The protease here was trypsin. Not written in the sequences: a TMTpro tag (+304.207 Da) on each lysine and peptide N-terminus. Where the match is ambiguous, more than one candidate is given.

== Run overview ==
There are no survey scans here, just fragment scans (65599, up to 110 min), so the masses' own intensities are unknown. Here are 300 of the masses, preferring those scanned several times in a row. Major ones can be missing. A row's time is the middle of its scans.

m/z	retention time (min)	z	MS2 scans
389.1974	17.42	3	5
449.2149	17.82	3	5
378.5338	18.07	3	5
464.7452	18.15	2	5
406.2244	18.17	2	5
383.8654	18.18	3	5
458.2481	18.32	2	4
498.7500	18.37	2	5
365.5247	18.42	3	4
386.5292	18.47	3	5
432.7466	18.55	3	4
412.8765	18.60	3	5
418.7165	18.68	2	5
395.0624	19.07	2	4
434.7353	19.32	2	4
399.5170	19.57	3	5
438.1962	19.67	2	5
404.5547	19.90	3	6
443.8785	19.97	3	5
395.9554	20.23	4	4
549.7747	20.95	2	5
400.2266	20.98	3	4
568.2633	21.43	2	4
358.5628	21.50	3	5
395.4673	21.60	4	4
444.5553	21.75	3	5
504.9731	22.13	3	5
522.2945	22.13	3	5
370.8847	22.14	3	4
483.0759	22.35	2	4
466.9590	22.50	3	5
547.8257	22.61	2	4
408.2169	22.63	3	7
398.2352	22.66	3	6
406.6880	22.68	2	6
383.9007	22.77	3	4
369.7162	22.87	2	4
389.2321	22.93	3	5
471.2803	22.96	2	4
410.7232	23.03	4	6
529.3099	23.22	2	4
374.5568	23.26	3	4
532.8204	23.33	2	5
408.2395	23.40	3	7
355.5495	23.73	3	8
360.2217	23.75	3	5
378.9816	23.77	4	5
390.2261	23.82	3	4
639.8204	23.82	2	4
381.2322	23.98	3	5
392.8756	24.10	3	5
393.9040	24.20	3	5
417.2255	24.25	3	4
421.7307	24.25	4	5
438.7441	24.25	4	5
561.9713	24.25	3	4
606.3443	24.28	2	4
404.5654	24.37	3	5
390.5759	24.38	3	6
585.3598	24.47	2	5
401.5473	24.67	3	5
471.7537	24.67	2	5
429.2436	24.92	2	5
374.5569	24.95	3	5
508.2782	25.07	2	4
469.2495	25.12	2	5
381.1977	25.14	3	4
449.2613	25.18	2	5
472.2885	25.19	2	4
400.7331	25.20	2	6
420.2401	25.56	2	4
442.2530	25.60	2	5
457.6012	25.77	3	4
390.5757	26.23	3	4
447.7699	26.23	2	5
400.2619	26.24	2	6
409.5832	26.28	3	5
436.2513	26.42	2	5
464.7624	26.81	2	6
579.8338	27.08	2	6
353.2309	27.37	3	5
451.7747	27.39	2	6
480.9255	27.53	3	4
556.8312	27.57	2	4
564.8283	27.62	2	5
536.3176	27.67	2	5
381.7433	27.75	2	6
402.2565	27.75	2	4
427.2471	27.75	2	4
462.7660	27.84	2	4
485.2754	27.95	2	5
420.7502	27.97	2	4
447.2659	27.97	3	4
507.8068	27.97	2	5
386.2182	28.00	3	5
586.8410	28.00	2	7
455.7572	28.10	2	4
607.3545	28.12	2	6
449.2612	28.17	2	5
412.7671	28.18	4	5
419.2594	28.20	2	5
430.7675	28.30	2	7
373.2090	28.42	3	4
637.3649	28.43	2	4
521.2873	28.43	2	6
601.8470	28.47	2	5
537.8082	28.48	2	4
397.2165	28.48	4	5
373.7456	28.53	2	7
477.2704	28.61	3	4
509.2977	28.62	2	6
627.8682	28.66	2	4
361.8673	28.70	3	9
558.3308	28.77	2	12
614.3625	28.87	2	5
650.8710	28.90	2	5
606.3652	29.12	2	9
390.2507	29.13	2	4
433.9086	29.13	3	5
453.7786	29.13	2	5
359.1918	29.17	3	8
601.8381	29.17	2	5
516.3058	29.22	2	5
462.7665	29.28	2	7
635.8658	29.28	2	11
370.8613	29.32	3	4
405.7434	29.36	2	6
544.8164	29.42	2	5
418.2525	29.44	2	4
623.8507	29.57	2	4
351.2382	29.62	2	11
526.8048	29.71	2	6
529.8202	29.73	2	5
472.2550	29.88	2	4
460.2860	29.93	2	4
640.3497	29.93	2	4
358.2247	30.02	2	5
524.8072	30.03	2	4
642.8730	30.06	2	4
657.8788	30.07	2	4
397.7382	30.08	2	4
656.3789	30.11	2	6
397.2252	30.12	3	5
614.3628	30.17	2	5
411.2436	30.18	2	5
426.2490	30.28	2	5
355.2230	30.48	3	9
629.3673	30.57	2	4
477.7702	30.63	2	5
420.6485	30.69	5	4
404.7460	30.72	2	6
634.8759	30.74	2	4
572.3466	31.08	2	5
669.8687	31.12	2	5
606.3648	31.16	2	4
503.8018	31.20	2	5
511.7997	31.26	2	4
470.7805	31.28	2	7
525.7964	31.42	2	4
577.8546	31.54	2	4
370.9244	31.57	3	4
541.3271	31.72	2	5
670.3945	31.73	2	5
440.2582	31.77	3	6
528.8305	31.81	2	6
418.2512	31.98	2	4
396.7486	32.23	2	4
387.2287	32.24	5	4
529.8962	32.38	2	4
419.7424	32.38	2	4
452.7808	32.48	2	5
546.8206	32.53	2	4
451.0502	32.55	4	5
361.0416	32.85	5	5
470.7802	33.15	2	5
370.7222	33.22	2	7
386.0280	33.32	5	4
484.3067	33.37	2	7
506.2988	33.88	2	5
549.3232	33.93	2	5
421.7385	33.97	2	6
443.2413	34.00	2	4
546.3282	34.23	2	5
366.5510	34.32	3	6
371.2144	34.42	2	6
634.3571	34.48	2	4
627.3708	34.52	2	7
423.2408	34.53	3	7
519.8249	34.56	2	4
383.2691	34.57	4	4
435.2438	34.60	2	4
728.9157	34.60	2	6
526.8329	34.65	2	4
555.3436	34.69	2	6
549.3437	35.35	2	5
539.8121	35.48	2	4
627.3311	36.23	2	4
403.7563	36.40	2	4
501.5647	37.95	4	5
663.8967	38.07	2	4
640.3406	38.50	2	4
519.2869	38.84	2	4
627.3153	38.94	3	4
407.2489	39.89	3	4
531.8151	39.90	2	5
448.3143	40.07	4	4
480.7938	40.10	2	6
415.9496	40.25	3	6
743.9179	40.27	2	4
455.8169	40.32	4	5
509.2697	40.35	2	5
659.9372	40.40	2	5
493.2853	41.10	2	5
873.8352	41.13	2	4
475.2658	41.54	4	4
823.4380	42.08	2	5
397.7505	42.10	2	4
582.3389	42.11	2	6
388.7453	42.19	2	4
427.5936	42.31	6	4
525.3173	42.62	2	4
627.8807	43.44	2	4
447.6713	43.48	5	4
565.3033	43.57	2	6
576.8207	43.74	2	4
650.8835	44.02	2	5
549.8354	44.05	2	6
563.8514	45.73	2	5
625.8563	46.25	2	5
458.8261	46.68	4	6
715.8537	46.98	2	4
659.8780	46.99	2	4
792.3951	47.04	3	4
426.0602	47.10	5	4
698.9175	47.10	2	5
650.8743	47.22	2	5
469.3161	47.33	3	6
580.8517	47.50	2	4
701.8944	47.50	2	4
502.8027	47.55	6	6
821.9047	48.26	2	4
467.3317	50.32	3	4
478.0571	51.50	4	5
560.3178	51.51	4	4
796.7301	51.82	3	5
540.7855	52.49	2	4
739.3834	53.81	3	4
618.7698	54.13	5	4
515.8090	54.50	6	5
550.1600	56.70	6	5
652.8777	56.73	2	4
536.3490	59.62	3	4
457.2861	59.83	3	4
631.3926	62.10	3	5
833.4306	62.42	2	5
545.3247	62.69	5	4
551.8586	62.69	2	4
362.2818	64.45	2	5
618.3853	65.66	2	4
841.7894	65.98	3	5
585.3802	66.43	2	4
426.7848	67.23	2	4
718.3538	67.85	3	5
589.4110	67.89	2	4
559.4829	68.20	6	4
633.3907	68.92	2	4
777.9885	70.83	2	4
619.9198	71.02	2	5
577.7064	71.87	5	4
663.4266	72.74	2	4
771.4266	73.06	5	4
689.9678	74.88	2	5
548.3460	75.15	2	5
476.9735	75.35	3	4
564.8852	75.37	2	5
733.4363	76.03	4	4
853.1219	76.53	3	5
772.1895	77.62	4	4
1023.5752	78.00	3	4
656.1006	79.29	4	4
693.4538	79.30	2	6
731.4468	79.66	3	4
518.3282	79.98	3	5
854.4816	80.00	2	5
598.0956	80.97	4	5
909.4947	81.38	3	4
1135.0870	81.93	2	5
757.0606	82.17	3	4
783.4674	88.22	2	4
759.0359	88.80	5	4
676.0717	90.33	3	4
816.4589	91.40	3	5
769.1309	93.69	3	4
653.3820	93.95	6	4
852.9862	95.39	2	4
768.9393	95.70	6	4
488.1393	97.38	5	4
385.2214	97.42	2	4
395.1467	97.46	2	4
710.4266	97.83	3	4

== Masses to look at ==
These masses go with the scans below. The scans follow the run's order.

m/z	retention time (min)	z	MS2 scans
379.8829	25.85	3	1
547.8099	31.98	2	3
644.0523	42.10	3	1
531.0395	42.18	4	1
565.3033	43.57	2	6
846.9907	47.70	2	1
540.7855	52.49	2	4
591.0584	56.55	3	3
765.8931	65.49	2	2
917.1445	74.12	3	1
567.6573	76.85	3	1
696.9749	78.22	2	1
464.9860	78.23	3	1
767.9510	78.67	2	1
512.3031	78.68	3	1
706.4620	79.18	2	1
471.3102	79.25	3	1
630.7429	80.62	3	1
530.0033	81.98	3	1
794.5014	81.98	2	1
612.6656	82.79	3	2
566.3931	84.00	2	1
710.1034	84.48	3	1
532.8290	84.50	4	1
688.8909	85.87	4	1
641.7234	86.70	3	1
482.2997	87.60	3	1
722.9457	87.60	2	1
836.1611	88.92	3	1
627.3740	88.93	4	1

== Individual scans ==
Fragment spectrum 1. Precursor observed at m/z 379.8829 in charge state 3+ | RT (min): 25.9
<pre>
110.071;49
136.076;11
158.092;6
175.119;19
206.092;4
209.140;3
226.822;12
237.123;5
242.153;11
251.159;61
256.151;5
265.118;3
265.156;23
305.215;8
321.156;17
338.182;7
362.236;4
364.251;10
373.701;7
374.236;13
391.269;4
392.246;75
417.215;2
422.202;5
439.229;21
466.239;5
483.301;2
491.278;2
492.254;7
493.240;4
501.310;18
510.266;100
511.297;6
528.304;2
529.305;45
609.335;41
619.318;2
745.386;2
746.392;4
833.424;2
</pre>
Peptide: SHVATYR (prob. 0.99)
Fragment annotation:
| m/z | ion |
|---|---|
| 510.266 | y4 |
| 392.246 | b1 |
| 110.071 | immonium H |
| 529.305 | b2 |
| 609.335 | y5 |
| 265.156 | b2^2+ |
| 439.229 | y3 |
| 175.119 | y1 |
| 501.310 | a2 |
| 321.156 | y2-NH3 |
| 136.076 | immonium Y |
| 364.251 | a1 |
| 305.215 | tag ion |
| 492.254 | y4-H2O |
| 338.182 | y2 |
| 373.701 | y6^2+ |
| 511.297 | b2-H2O |
| 158.092 | y1-NH3 |
| 256.151 | b2-H2O^2+ |
| 237.123 | TY-CO internal |
| 422.202 | y3-NH3 |
| 493.240 | y4-NH3 |
| 746.392 | y6 |
| 265.118 | TY internal |

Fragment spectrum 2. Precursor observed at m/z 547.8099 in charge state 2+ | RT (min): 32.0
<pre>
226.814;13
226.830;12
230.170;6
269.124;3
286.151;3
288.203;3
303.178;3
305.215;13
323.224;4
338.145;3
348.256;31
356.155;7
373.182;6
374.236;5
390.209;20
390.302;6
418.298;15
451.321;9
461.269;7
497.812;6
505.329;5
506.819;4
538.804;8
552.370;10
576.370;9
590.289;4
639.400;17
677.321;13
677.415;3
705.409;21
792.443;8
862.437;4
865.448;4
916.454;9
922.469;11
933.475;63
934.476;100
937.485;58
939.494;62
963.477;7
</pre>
Peptide: ISAESQR (prob. 0.65)
Fragment annotation:
| m/z | ion |
|---|---|
| 705.409 | b4 |
| 390.209 | y3 |
| 418.298 | b1 |
| 305.215 | tag ion |
| 677.321 | y6 |
| 576.370 | b3 |
| 538.804 | p-H2O^2+ |
| 792.443 | b5 |
| 390.302 | a1 |
| 373.182 | y3-NH3 |
| 505.329 | b2 |
| 590.289 | y5 |
| 677.415 | a4 |
| 286.151 | y2-NH3 |
| 303.178 | y2 |

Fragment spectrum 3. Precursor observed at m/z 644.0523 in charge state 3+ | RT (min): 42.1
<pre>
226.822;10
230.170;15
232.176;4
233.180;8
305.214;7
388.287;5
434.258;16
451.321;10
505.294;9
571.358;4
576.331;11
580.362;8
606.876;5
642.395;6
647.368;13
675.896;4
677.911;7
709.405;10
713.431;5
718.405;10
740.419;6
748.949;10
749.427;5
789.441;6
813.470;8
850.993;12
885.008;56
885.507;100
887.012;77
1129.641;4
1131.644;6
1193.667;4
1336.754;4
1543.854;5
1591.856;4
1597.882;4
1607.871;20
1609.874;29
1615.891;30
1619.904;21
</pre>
Peptide: EAAAAAKEEK (prob. 0.99)
Fragment annotation:
| m/z | ion |
|---|---|
| 434.258 | b1 |
| 647.368 | b4 |
| 576.331 | b3 |
| 451.321 | y1 |
| 748.949 | y9^2+ |
| 718.405 | b5 |
| 709.405 | y3 |
| 505.294 | b2 |
| 580.362 | y2 |
| 305.214 | tag ion |
| 677.911 | y7^2+ |
| 740.419 | b9^2+ |
| 642.395 | y6^2+ |
| 789.441 | b6 |
| 606.876 | y5^2+ |
| 713.431 | y8^2+ |
| 675.896 | b8^2+ |
| 571.358 | y4^2+ |

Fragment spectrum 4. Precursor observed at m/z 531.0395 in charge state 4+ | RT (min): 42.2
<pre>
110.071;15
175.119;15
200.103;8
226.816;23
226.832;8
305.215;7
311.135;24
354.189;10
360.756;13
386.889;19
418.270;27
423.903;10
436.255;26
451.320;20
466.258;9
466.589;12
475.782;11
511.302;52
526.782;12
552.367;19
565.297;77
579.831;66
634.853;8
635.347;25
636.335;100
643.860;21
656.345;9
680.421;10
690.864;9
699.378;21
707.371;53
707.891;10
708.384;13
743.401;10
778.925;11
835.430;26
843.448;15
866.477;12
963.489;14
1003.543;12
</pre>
Peptide: MEAAQQHADDKIR (prob. 0.99)
Fragment annotation:
| m/z | ion |
|---|---|
| 636.335 | b3 |
| 565.297 | b2 |
| 579.831 | y7^2+ |
| 707.371 | b4 |
| 511.302 | y6^2+ |
| 418.270 | y4^2+ |
| 835.430 | b5 |
| 436.255 | b1 |
| 635.347 | y8-NH3^2+ |
| 699.378 | y9-NH3^2+ |
| 643.860 | y8^2+ |
| 386.889 | y7^3+ |
| 110.071 | immonium H |
| 843.448 | y12^2+ |
| 175.119 | y1 |
| 963.489 | b6 |
| 360.756 | y3^2+ |
| 526.782 | p-NH3^4+ |
| 475.782 | y5^2+ |
| 778.925 | y11^2+ |
| 743.401 | y10^2+ |
| 707.891 | y9^2+ |
| 634.853 | y8-H2O^2+ |
| 200.103 | AQ internal |
| 305.215 | tag ion |

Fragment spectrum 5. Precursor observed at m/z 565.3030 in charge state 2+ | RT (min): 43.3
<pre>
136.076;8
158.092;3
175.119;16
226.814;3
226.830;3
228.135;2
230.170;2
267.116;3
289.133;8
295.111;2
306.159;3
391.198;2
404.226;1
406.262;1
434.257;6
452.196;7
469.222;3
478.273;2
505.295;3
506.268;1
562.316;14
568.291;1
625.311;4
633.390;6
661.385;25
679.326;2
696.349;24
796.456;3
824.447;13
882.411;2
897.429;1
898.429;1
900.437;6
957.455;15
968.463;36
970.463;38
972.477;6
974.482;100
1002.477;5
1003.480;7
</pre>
Peptide: EAGVYMR (prob. 0.99)
Fragment annotation:
| m/z | ion |
|---|---|
| 661.385 | b4 |
| 696.349 | y6 |
| 175.119 | y1 |
| 562.316 | b3 |
| 824.447 | b5 |
| 136.076 | immonium Y |
| 289.133 | y2-NH3 |
| 452.196 | y3-NH3 |
| 633.390 | a4 |
| 434.257 | b1 |
| 625.311 | y5 |
| 469.222 | y3 |
| 505.295 | b2 |
| 158.092 | y1-NH3 |
| 796.456 | a5 |
| 306.159 | y2 |
| 679.326 | y6-NH3 |
| 391.198 | AGVY internal |
| 228.135 | AGV internal |
| 568.291 | y4 |
| 406.262 | a1 |

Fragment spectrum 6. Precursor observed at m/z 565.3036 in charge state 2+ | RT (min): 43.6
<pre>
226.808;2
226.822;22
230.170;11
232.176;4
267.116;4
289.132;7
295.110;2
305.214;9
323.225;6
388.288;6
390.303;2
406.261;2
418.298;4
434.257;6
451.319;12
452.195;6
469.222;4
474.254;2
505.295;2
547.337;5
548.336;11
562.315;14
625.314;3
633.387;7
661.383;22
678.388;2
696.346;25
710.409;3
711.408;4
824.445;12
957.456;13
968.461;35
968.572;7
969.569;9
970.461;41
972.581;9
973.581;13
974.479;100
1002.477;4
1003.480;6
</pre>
The same precursor as scan 5 and at about the same time. Shared peaks include scan 5's b1, b2, b3, b4, b5, y3, y5 and y6.
Peptide: EAGVYMR (prob. 0.98)
Fragment annotation:
| m/z | ion |
|---|---|
| 696.346 | y6 |
| 661.383 | b4 |
| 562.315 | b3 |
| 824.445 | b5 |
| 305.214 | tag ion |
| 633.387 | a4 |
| 289.132 | y2-NH3 |
| 452.195 | y3-NH3 |
| 434.257 | b1 |
| 469.222 | y3 |
| 625.314 | y5 |
| 505.295 | b2 |
| 406.261 | a1 |

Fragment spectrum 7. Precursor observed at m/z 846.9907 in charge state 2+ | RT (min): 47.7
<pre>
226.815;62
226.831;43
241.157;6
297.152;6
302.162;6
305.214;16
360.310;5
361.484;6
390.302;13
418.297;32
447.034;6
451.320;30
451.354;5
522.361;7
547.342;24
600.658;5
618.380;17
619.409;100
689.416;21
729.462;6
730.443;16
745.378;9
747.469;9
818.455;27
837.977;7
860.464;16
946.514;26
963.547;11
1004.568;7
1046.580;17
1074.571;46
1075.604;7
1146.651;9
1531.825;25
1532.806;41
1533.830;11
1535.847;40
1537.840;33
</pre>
Peptide: IEAAEQQPAK (prob. 0.99)
Fragment annotation:
| m/z | ion |
|---|---|
| 619.409 | y3 |
| 1074.571 | b7 |
| 418.297 | b1 |
| 451.320 | y1 |
| 818.455 | b5 |
| 946.514 | b6 |
| 547.342 | b2 |
| 689.416 | b4 |
| 1046.580 | a7 |
| 618.380 | b3 |
| 730.443 | y4-NH3 |
| 305.214 | tag ion |
| 390.302 | a1 |
| 747.469 | y4 |
| 1146.651 | y8 |
| 1004.568 | y6 |
| 1075.604 | y7 |
| 837.977 | p-H2O^2+ |
| 522.361 | y2 |
| 729.462 | y4-H2O |

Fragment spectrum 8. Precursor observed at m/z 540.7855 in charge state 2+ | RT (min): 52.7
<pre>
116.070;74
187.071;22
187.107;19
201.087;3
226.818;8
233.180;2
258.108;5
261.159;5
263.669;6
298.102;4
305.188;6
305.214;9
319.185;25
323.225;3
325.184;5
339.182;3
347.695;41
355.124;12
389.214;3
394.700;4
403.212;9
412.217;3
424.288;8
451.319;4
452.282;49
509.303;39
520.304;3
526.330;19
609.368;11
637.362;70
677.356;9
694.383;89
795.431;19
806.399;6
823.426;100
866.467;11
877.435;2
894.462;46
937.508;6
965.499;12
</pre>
Peptide: FGQGEAAP (prob. 0.99)
Fragment annotation:
| m/z | ion |
|---|---|
| 823.426 | b5 |
| 694.383 | b4 |
| 116.070 | y1 |
| 637.362 | b3 |
| 452.282 | b1 |
| 894.462 | b6 |
| 509.303 | b2 |
| 187.071 | GE internal |
| 187.107 | y2 |
| 795.431 | a5 |
| 965.499 | b7 |
| 866.467 | a6 |
| 609.368 | a3 |
| 677.356 | b4-NH3 |
| 305.214 | tag ion |
| 424.288 | a1 |
| 806.399 | b5-NH3 |
| 937.508 | a7 |
| 258.108 | GEA internal |
| 201.087 | EA internal |
| 877.435 | b6-NH3 |

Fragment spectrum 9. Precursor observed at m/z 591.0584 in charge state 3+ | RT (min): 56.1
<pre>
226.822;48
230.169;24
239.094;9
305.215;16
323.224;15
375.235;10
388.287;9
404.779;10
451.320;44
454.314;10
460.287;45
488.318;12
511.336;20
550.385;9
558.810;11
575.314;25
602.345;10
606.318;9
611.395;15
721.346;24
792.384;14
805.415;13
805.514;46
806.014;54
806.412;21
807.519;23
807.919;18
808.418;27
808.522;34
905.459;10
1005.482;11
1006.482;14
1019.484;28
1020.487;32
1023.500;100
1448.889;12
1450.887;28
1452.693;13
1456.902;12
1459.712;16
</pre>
Peptide: KAVNLSVK (prob. 0.90)
Fragment annotation:
| m/z | ion |
|---|---|
| 451.320 | y1 |
| 511.336 | b4^2+ |
| 305.215 | tag ion |
| 611.395 | b6^2+ |
| 454.314 | b3^2+ |
| 404.779 | b2^2+ |
| 550.385 | y2 |
Probable co-eluting peptide: WDDAITR (2+, m/z 590.82): y4 460.287, y5 575.314, b2 606.318, b3 721.346, b4 792.384

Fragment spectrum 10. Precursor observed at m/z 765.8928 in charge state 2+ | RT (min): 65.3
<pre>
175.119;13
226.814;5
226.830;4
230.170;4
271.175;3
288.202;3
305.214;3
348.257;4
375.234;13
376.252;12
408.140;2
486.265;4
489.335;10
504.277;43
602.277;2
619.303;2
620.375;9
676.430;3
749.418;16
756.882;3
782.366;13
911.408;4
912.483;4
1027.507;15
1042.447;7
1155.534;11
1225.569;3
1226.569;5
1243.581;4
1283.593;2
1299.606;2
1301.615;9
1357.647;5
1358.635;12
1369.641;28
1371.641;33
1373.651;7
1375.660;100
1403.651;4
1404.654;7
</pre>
Peptide: ALMEYDESLR (prob. 0.99)
Fragment annotation:
| m/z | ion |
|---|---|
| 504.277 | y4 |
| 749.418 | b4 |
| 1027.507 | b6 |
| 782.366 | y6 |
| 175.119 | y1 |
| 375.234 | y3 |
| 376.252 | b1 |
| 1155.534 | y9 |
| 489.335 | b2 |
| 620.375 | b3 |
| 1042.447 | y8 |
| 912.483 | b5 |
| 911.408 | y7 |
| 348.257 | a1 |
| 1243.581 | b8 |
| 486.265 | y4-H2O |
| 271.175 | y2-NH3 |
| 756.882 | p-H2O^2+ |
| 305.214 | tag ion |
| 288.202 | y2 |
| 1225.569 | b8-H2O |
| 602.277 | y5-NH3 |
| 619.303 | y5 |
| 408.140 | EYD internal |

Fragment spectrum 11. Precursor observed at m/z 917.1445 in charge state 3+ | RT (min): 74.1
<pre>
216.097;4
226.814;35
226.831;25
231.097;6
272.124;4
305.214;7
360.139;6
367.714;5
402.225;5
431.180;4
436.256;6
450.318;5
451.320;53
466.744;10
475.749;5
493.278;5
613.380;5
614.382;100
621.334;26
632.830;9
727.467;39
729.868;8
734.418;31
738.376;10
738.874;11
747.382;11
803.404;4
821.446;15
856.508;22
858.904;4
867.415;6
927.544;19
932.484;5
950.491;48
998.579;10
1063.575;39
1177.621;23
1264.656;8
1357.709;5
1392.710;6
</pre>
Peptide: MGQISEINSQTEEAAEIYK (prob. 0.99)
Fragment annotation:
| m/z | ion |
|---|---|
| 614.382 | y2 |
| 451.320 | y1 |
| 950.491 | b6 |
| 1063.575 | b7 |
| 727.467 | y3 |
| 734.418 | b4 |
| 621.334 | b3 |
| 1177.621 | b8 |
| 856.508 | y4 |
| 927.544 | y5 |
| 821.446 | b5 |
| 998.579 | y6 |
| 1264.656 | b9 |
| 305.214 | tag ion |
| 360.139 | TEE internal |
| 1392.710 | b10 |
| 231.097 | TE internal |
| 436.256 | b1 |
| 493.278 | b2 |
| 932.484 | b6-H2O |
| 1357.709 | y9 |
| 216.097 | SQ internal |
| 431.180 | TEEA internal |
| 272.124 | EAA internal |

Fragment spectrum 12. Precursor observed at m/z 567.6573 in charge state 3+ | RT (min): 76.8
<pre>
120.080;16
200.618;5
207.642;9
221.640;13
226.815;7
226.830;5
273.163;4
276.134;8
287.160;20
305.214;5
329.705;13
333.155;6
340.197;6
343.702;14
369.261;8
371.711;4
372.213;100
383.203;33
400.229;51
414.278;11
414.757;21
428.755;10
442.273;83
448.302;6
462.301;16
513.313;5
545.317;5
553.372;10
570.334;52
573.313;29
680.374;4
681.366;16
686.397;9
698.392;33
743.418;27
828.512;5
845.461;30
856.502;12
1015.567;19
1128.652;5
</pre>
Peptide: HMLGLFQGIPGAR (prob. 0.99)
Fragment annotation:
| m/z | ion |
|---|---|
| 372.213 | b4^2+ |
| 442.273 | b1 |
| 570.334 | y6 |
| 400.229 | y4 |
| 383.203 | y4-NH3 |
| 698.392 | y7 |
| 845.461 | y8 |
| 573.313 | b2 |
| 743.418 | b4 |
| 287.160 | b2^2+ |
| 1015.567 | y10 |
| 120.080 | immonium F |
| 681.366 | y7-NH3 |
| 343.702 | b3^2+ |
| 221.640 | b1^2+ |
| 856.502 | b5 |
| 414.278 | a1 |
| 428.755 | b5^2+ |
| 686.397 | b3 |
| 276.134 | FQ internal |
| 333.155 | FQG internal |
| 305.214 | tag ion |
| 545.317 | a2 |
| 513.313 | y5 |
| 828.512 | a5 |
| 200.618 | y4^2+ |
| 1128.652 | y11 |

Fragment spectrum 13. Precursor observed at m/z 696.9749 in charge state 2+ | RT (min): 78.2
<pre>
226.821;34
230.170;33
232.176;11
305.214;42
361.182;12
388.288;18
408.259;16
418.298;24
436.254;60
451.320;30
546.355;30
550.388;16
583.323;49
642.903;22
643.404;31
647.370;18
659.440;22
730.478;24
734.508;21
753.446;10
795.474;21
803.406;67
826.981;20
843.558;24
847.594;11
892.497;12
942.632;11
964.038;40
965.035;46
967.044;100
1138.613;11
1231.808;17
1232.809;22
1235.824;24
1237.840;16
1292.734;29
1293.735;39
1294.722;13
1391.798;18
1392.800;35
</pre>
Peptide: LQIALVK (prob. 0.99)
Fragment annotation:
| m/z | ion |
|---|---|
| 305.214 | tag ion |
| 546.355 | b2 |
| 451.320 | y1 |
| 418.298 | b1 |
| 843.558 | b5 |
| 730.478 | b4 |
| 659.440 | b3 |
| 734.508 | y4 |
| 550.388 | y2 |
| 942.632 | b6 |
| 847.594 | y5 |
Probable co-eluting peptide: MFIVGKPTIMGER (3+, m/z 696.40): y3 361.182, b2 583.323, b4 795.474, y7 803.406, y9 1292.734, y10 1391.798

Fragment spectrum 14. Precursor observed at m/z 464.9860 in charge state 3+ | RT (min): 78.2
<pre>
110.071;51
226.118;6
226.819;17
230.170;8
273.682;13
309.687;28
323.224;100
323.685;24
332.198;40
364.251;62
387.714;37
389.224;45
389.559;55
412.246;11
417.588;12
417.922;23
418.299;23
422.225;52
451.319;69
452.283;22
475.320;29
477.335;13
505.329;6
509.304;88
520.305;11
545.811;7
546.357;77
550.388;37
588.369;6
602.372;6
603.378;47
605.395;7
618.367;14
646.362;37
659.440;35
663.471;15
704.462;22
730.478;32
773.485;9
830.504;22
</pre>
The same neutral mass as scan 13, at another charge and at about the same time. The peaks in common include scan 13's b1, b2, b3, b4, y1 and y2.
Peptide: LQIALVK (prob. 0.99)
Fragment annotation:
| m/z | ion |
|---|---|
| 546.357 | b2 |
| 451.319 | y1 |
| 550.388 | y2 |
| 659.440 | b3 |
| 730.478 | b4 |
| 418.299 | b1 |
| 663.471 | y3 |

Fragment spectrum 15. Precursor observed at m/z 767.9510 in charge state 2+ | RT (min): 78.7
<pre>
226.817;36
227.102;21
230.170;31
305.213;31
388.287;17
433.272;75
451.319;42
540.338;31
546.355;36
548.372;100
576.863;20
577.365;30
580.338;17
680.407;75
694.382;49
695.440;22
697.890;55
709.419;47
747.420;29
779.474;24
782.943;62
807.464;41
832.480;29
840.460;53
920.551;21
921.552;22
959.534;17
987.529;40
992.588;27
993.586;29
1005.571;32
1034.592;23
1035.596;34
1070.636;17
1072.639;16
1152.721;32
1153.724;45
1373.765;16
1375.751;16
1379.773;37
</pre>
Peptide: GALYMFPK (prob. 0.99)
Fragment annotation:
| m/z | ion |
|---|---|
| 548.372 | y2 |
| 433.272 | b2 |
| 840.460 | b5 |
| 709.419 | b4 |
| 451.319 | y1 |
| 987.529 | b6 |
| 546.355 | b3 |
| 305.213 | tag ion |
| 695.440 | y3 |
| 959.534 | a6 |
Probable co-eluting peptide: QFNLLNLPGDKK (3+, m/z 767.14): b2 580.338, b3 694.382, b4 807.464, b5 920.551, b6 1034.592, y5 1152.721

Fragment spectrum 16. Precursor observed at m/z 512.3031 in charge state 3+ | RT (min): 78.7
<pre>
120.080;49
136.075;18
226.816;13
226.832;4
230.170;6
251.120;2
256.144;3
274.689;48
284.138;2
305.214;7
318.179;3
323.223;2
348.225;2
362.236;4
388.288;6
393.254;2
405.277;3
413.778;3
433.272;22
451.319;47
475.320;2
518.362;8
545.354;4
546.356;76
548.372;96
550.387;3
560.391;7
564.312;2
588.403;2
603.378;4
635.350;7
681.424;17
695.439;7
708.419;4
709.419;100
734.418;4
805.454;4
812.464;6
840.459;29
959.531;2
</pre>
The same neutral mass as scan 15, at another charge and at about the same time. Recurring here: that scan's b2, b3, b4, b5, y1, y2 and y3.
Peptide: GALYMFPK (prob. 0.99)
Fragment annotation:
| m/z | ion |
|---|---|
| 709.419 | b4 |
| 548.372 | y2 |
| 546.356 | b3 |
| 120.080 | immonium F |
| 274.689 | y2^2+ |
| 451.319 | y1 |
| 840.459 | b5 |
| 433.272 | b2 |
| 136.075 | immonium Y |
| 681.424 | a4 |
| 518.362 | a3 |
| 695.439 | y3 |
| 305.214 | tag ion |
| 812.464 | a5 |
| 362.236 | b1 |
| 405.277 | a2 |
| 348.225 | y3^2+ |

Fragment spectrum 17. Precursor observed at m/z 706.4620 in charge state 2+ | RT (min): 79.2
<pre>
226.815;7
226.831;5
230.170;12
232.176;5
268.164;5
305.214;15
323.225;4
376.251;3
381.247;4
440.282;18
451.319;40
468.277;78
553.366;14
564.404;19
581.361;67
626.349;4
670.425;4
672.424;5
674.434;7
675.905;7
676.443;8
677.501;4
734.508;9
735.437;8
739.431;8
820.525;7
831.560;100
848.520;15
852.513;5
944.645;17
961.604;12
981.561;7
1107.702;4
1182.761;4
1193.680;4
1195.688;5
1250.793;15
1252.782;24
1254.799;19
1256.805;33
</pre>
Peptide: YLPGLIK (prob. 0.99)
Fragment annotation:
| m/z | ion |
|---|---|
| 831.560 | y5 |
| 468.277 | b1 |
| 581.361 | b2 |
| 451.319 | y1 |
| 564.404 | y2 |
| 440.282 | a1 |
| 944.645 | y6 |
| 848.520 | b5 |
| 305.214 | tag ion |
| 553.366 | a2 |
| 961.604 | b6 |
| 734.508 | y4 |
| 735.437 | b4 |
| 820.525 | a5 |
| 268.164 | LPG internal |
| 381.247 | LPGL internal |

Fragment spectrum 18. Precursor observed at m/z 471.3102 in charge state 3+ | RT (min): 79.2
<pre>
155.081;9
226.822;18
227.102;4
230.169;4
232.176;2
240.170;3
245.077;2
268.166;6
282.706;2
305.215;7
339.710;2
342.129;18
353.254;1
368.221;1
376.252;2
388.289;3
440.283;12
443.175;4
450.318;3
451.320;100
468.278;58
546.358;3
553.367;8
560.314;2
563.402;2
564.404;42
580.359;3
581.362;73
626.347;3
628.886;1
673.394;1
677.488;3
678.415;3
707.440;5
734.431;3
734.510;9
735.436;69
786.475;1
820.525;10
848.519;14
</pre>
The same neutral mass as scan 17, at another charge and at about the same time. The peaks in common include that scan's b1, b2, b4, b5, y1, y2 and y4.
Peptide: YLPGLIK (prob. 0.99)
Fragment annotation:
| m/z | ion |
|---|---|
| 451.320 | y1 |
| 581.362 | b2 |
| 735.436 | b4 |
| 468.278 | b1 |
| 564.404 | y2 |
| 848.519 | b5 |
| 440.283 | a1 |
| 820.525 | a5 |
| 734.510 | y4 |
| 155.081 | PG internal |
| 553.367 | a2 |
| 305.215 | tag ion |
| 268.166 | LPG internal |
| 707.440 | a4 |
| 678.415 | b3 |
| 677.488 | y3 |
| 282.706 | y2^2+ |

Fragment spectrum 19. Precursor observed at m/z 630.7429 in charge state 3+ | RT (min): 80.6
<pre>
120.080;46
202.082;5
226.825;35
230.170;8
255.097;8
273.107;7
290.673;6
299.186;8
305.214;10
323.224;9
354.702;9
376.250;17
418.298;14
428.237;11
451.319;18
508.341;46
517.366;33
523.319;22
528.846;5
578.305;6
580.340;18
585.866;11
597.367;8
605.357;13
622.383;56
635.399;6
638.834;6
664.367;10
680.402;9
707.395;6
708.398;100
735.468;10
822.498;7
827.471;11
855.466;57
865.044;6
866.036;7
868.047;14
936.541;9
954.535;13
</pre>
Peptide: GRLNVLVNVLGK (prob. 0.90)
Fragment annotation:
| m/z | ion |
|---|---|
| 508.341 | y2 |
| 451.319 | y1 |
| 585.866 | b8^2+ |
| 305.214 | tag ion |
| 635.399 | b9^2+ |
| 528.846 | b7^2+ |
Probable co-eluting peptide: AFGQFVNSLNGK (3+, m/z 630.70): b2 523.319, b3 580.340, y3 622.383, b4 708.398, y4 735.468, y5 822.498, b5 855.466, y6 936.541, b6 954.535

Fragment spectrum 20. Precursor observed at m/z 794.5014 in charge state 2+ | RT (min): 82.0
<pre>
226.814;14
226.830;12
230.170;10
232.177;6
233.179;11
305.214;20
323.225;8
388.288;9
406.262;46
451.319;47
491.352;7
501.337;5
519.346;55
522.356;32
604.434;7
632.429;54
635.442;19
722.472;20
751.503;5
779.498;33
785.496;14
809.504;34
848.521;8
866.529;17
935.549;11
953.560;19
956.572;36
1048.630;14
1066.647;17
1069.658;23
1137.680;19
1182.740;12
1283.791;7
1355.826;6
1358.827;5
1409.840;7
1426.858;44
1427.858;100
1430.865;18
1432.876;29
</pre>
Peptide: TIIFSSLAK (prob. 0.99)
Fragment annotation:
| m/z | ion |
|---|---|
| 519.346 | b2 |
| 632.429 | b3 |
| 451.319 | y1 |
| 406.262 | b1 |
| 956.572 | y6 |
| 809.504 | y5 |
| 779.498 | b4 |
| 522.356 | y2 |
| 1069.658 | y7 |
| 722.472 | y4 |
| 305.214 | tag ion |
| 1137.680 | b8 |
| 635.442 | y3 |
| 953.560 | b6 |
| 1066.647 | b7 |
| 866.529 | b5 |
| 785.496 | p-H2O^2+ |
| 1048.630 | b7-H2O |
| 1182.740 | y8 |
| 935.549 | b6-H2O |
| 848.521 | b5-H2O |
| 491.352 | a2 |
| 604.434 | a3 |
| 751.503 | a4 |
| 501.337 | b2-H2O |

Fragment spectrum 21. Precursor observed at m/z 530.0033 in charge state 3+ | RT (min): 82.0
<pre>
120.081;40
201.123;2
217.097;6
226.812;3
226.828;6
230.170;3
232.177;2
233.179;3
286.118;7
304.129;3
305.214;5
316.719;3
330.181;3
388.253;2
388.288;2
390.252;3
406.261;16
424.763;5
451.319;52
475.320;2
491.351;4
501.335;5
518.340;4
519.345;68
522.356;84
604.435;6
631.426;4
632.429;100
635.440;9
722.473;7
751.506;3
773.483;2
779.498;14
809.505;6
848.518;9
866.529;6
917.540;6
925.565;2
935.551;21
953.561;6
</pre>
The same neutral mass as scan 20, in a different charge state and at about the same time. Shared peaks include that scan's b4, b5, b6, y1, y2, y3, y4 and y5.
Peptide: TIIFSSLAK (prob. 0.99)
Fragment annotation:
| m/z | ion |
|---|---|
| 632.429 | b3 |
| 522.356 | y2 |
| 519.345 | b2 |
| 451.319 | y1 |
| 120.081 | immonium F |
| 935.551 | b6-H2O |
| 406.261 | b1 |
| 779.498 | b4 |
| 848.518 | b5-H2O |
| 635.440 | y3 |
| 722.473 | y4 |
| 866.529 | b5 |
| 809.505 | y5 |
| 604.435 | a3 |
| 953.561 | b6 |
| 305.214 | tag ion |
| 501.335 | b2-H2O |
| 491.351 | a2 |
| 751.506 | a4 |
| 925.565 | a6 |
| 201.123 | SL internal |

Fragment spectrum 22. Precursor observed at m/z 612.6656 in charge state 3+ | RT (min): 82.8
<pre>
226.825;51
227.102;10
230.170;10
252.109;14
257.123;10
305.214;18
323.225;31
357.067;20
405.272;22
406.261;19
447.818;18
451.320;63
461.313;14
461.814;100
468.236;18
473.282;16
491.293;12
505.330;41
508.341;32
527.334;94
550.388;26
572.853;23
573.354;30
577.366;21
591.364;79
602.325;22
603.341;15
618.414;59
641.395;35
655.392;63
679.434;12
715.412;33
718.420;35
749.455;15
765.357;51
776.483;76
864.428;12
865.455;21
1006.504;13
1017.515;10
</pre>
Peptide: SEEDVAALLEAGVAR at M+2 (prob. 0.80)
Fragment annotation:
| m/z | ion |
|---|---|
| 765.357 | b4 |
| 715.412 | y7 |
| 602.325 | y6 |
| 305.214 | tag ion |
| 473.282 | y5 |
| 1006.504 | b7 |
| 864.428 | b5 |

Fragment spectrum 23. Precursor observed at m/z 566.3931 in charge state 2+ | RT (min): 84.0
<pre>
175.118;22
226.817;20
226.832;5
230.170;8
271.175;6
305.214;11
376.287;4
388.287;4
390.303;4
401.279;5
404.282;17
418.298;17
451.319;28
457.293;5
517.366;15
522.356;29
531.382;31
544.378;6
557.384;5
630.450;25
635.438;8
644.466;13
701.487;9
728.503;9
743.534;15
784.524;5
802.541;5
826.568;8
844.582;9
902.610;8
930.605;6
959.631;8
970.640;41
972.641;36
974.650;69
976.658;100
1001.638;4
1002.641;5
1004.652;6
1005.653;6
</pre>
Peptide: VILLTLR (prob. 0.99)
Fragment annotation:
| m/z | ion |
|---|---|
| 630.450 | b3 |
| 175.118 | y1 |
| 404.282 | b1 |
| 517.366 | b2 |
| 743.534 | b4 |
| 305.214 | tag ion |
| 844.582 | b5 |
| 728.503 | y6 |
| 826.568 | b5-H2O |
| 271.175 | y2-NH3 |
| 557.384 | p-H2O^2+ |
| 376.287 | a1 |

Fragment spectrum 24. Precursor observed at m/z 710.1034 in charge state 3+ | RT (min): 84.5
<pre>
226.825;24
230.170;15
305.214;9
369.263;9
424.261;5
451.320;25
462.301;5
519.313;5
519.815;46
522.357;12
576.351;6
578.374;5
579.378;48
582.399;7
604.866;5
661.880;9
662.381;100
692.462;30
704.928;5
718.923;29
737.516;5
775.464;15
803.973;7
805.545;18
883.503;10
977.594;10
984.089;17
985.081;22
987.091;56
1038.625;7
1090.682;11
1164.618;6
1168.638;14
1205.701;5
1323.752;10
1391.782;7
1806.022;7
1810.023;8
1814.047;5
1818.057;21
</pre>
Peptide: KWDLGDILGAK (prob. 0.99)
Fragment annotation:
| m/z | ion |
|---|---|
| 662.381 | b6^2+ |
| 579.378 | y3 |
| 519.815 | b3^2+ |
| 692.462 | y4 |
| 718.923 | b7^2+ |
| 451.320 | y1 |
| 805.545 | y5 |
| 775.464 | b8^2+ |
| 522.357 | y2 |
| 1090.682 | y8 |
| 1323.752 | b6 |
| 977.594 | y7 |
| 369.263 | b1^2+ |
| 305.214 | tag ion |
| 1391.782 | y10 |
| 803.973 | b9^2+ |
| 1038.625 | b3 |
| 576.351 | b4^2+ |
| 1205.701 | y9 |
| 604.866 | b5^2+ |
| 737.516 | b1 |
| 462.301 | b2^2+ |

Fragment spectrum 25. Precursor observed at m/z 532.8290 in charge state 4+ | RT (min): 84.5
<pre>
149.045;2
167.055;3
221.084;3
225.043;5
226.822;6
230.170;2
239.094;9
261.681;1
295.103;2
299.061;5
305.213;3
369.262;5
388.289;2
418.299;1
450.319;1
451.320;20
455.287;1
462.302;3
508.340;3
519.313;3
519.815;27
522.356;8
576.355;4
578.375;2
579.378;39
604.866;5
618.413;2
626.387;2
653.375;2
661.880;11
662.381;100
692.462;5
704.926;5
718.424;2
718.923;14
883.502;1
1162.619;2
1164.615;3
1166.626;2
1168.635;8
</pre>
Same neutral mass as scan 24, at another charge and at about the same time. The peaks in common include scan 24's b4^2+, b5^2+, b6^2+, b7^2+, y1, y2, y3 and y4.
Peptide: KWDLGDILGAK (prob. 0.99)
Fragment annotation:
| m/z | ion |
|---|---|
| 662.381 | b6^2+ |
| 579.378 | y3 |
| 519.815 | b3^2+ |
| 451.320 | y1 |
| 718.923 | b7^2+ |
| 522.356 | y2 |
| 604.866 | b5^2+ |
| 692.462 | y4 |
| 369.262 | b1^2+ |
| 576.355 | b4^2+ |
| 462.302 | b2^2+ |
| 305.213 | tag ion |
| 653.375 | b6-H2O^2+ |
| 261.681 | y2^2+ |

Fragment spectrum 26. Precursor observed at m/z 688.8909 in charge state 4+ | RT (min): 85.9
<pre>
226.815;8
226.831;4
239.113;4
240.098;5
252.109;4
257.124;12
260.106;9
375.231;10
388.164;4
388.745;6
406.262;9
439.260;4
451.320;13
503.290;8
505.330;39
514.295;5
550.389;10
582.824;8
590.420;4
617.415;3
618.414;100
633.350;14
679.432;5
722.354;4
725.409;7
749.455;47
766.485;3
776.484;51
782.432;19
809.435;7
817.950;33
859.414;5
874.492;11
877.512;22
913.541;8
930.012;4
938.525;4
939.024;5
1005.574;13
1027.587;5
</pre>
Peptide: TVLMQQIANAITHNHPEVK (prob. 0.99)
Fragment annotation:
| m/z | ion |
|---|---|
| 618.414 | b3 |
| 776.484 | y4 |
| 749.455 | b4 |
| 505.330 | b2 |
| 817.950 | y12^2+ |
| 877.512 | b5 |
| 782.432 | y11^2+ |
| 633.350 | y8^2+ |
| 1005.574 | b6 |
| 451.320 | y1 |
| 257.124 | QQ internal |
| 874.492 | y13^2+ |
| 550.389 | y2 |
| 406.262 | b1 |
| 260.106 | MQ internal |
| 913.541 | y5 |
| 582.824 | y7^2+ |
| 809.435 | y12-NH3^2+ |
| 725.409 | y10^2+ |
| 388.745 | y4^2+ |
| 1027.587 | y6 |
| 679.432 | y3 |
| 939.024 | y14^2+ isotope |
| 514.295 | y6^2+ |
| 590.420 | a3 |
| 239.113 | TH internal |
| 252.109 | HN internal |
| 938.525 | y14^2+ |
| 930.012 | y14-NH3^2+ |
| 388.164 | MQQ internal |

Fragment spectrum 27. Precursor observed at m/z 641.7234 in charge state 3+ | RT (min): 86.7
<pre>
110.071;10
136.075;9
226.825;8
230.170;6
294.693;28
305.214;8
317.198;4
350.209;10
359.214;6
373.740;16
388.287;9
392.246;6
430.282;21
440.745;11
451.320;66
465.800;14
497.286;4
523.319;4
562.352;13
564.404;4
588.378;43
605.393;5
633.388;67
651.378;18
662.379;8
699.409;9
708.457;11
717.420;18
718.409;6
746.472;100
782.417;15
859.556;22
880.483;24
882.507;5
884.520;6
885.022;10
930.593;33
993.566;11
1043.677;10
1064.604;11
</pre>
Peptide: SLGALIALYEHK (prob. 0.99)
Fragment annotation:
| m/z | ion |
|---|---|
| 746.472 | b5 |
| 633.388 | b4 |
| 451.320 | y1 |
| 588.378 | y2 |
| 930.593 | b7 |
| 294.693 | y2^2+ |
| 880.483 | y4 |
| 859.556 | b6 |
| 717.420 | y3 |
| 562.352 | b3 |
| 1064.604 | y6 |
| 993.566 | y5 |
| 440.745 | y4^2+ |
| 110.071 | immonium H |
| 1043.677 | b8 |
| 350.209 | y3-H2O^2+ |
| 136.075 | immonium Y |
| 699.409 | y3-H2O |
| 305.214 | tag ion |
| 392.246 | b1 |
| 359.214 | y3^2+ |
| 605.393 | a4 |
| 497.286 | y5^2+ |

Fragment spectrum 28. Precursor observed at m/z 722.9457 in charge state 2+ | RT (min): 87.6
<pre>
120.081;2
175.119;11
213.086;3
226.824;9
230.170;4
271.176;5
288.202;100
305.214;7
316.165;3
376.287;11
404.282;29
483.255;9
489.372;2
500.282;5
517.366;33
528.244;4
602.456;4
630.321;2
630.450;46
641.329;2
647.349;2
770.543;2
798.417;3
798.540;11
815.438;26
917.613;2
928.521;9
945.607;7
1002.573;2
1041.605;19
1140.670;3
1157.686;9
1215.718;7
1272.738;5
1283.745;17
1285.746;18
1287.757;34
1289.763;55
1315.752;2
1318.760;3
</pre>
Peptide: VLLPAFPDIR (prob. 0.99)
Fragment annotation:
| m/z | ion |
|---|---|
| 288.202 | y2 |
| 630.450 | b3 |
| 517.366 | b2 |
| 404.282 | b1 |
| 815.438 | y7 |
| 1041.605 | y9 |
| 175.119 | y1 |
| 376.287 | a1 |
| 798.540 | b5 |
| 483.255 | y4-NH3 |
| 1157.686 | b8 |
| 928.521 | y8 |
| 305.214 | tag ion |
| 945.607 | b6 |
| 271.176 | y2-NH3 |
| 500.282 | y4 |
| 602.456 | a3 |
| 528.244 | PAFPD internal |
| 798.417 | y7-NH3 |
| 213.086 | PD internal |
| 316.165 | PAF internal |
| 120.081 | immonium F |
| 917.613 | a6 |
| 641.329 | PAFPDI internal |
| 647.349 | y5 |
| 770.543 | a5 |
| 489.372 | a2 |
| 630.321 | y5-NH3 |

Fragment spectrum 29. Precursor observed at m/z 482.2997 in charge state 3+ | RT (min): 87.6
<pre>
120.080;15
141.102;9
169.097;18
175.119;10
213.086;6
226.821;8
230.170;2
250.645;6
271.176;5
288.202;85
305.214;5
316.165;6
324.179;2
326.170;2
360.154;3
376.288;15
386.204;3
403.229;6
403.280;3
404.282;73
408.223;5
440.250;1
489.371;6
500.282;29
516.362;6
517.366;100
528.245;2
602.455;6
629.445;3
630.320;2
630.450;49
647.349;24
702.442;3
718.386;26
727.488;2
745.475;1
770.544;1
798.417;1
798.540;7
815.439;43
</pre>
The same neutral mass as scan 28, in a different charge state and at about the same time. The peaks in common include scan 28's b2, b3, b5, y1, y2, y4, y5 and y7.
Peptide: VLLPAFPDIR (prob. 0.99)
Fragment annotation:
| m/z | ion |
|---|---|
| 517.366 | b2 |
| 288.202 | y2 |
| 404.282 | b1 |
| 630.450 | b3 |
| 815.439 | y7 |
| 500.282 | y4 |
| 718.386 | y6 |
| 647.349 | y5 |
| 169.097 | PA internal |
| 376.288 | a1 |
| 120.080 | immonium F |
| 175.119 | y1 |
| 141.102 | PA-CO internal |
| 798.540 | b5 |
| 489.371 | a2 |
| 316.165 | PAF internal |
| 250.645 | y4^2+ |
| 403.229 | y3 |
| 602.455 | a3 |
| 213.086 | PD internal |
| 271.176 | y2-NH3 |
| 408.223 | y7^2+ |
| 305.214 | tag ion |
| 360.154 | FPD internal |
| 386.204 | y3-NH3 |
| 630.320 | y5-NH3 |
| 528.245 | PAFPD internal |
| 326.170 | PDI internal |
| 324.179 | y5^2+ |
| 798.417 | y7-NH3 |
| 770.544 | a5 |

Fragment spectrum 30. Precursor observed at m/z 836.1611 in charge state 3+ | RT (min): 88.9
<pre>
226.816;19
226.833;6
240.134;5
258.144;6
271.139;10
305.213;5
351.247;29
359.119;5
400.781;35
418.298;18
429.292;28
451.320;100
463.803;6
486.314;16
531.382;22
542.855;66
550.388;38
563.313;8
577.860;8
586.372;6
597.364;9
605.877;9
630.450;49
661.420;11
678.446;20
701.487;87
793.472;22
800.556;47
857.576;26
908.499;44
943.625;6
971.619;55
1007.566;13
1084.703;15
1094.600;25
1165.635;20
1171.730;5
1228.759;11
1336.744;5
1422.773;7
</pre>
Peptide: ILVAVGNISGIASVDDQVK (prob. 0.99)
Fragment annotation:
| m/z | ion |
|---|---|
| 451.320 | y1 |
| 701.487 | b4 |
| 971.619 | b7 |
| 630.450 | b3 |
| 800.556 | b5 |
| 908.499 | y5 |
| 550.388 | y2 |
| 857.576 | b6 |
| 1094.600 | y7 |
| 793.472 | y4 |
| 531.382 | b2 |
| 1165.635 | y8 |
| 678.446 | y3 |
| 418.298 | b1 |
| 1084.703 | b8 |
| 1007.566 | y6 |
| 1228.759 | b10 |
| 661.420 | y3-NH3 |
| 271.139 | VGN internal |
| 1422.773 | y11 |
| 258.144 | ISG internal |
| 943.625 | a7 |
| 305.213 | tag ion |
| 1171.730 | b9 |
| 240.134 | ISG-H2O internal |
| 359.119 | DDQ internal |

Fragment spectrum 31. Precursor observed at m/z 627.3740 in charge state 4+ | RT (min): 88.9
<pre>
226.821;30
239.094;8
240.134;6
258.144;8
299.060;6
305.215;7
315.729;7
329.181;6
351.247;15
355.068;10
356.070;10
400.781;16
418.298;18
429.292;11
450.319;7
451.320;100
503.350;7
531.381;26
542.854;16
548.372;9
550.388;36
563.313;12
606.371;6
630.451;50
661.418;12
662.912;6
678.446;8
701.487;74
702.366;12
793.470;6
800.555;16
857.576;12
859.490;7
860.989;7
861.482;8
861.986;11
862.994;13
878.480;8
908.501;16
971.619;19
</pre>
Same neutral mass as scan 30, in a different charge state and at about the same time. Shared peaks include that scan's b5, b6, b7, y1, y2, y3, y4 and y5.
Peptide: ILVAVGNISGIASVDDQVK (prob. 0.99)
Fragment annotation:
| m/z | ion |
|---|---|
| 451.320 | y1 |
| 701.487 | b4 |
| 630.451 | b3 |
| 550.388 | y2 |
| 531.381 | b2 |
| 971.619 | b7 |
| 418.298 | b1 |
| 800.555 | b5 |
| 908.501 | y5 |
| 857.576 | b6 |
| 661.418 | y3-NH3 |
| 678.446 | y3 |
| 258.144 | ISG internal |
| 305.215 | tag ion |
| 793.470 | y4 |
| 240.134 | ISG-H2O internal |
| 329.181 | SGIA internal |

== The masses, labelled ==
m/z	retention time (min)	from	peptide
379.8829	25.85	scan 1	SHVATYR
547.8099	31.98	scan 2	ISAESQR (uncertain)
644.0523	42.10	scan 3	EAAAAAKEEK
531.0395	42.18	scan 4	MEAAQQHADDKIR
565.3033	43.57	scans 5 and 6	EAGVYMR
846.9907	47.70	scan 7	IEAAEQQPAK
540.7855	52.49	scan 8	FGQGEAAP
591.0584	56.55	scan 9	KAVNLSVK
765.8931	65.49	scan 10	ALMEYDESLR
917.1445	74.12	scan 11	MGQISEINSQTEEAAEIYK
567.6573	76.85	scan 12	HMLGLFQGIPGAR
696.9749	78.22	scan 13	LQIALVK
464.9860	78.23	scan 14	LQIALVK
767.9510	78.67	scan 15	GALYMFPK
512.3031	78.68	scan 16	GALYMFPK
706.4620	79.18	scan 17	YLPGLIK
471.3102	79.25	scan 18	YLPGLIK
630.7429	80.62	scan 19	GRLNVLVNVLGK
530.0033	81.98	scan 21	TIIFSSLAK
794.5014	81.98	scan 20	TIIFSSLAK
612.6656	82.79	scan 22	SEEDVAALLEAGVAR at M+2 (uncertain)
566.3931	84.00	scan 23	VILLTLR
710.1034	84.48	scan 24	KWDLGDILGAK
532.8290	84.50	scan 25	KWDLGDILGAK
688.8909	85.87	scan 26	TVLMQQIANAITHNHPEVK
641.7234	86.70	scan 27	SLGALIALYEHK
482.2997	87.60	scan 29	VLLPAFPDIR
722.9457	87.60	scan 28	VLLPAFPDIR
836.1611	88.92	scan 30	ILVAVGNISGIASVDDQVK
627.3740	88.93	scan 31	ILVAVGNISGIASVDDQVK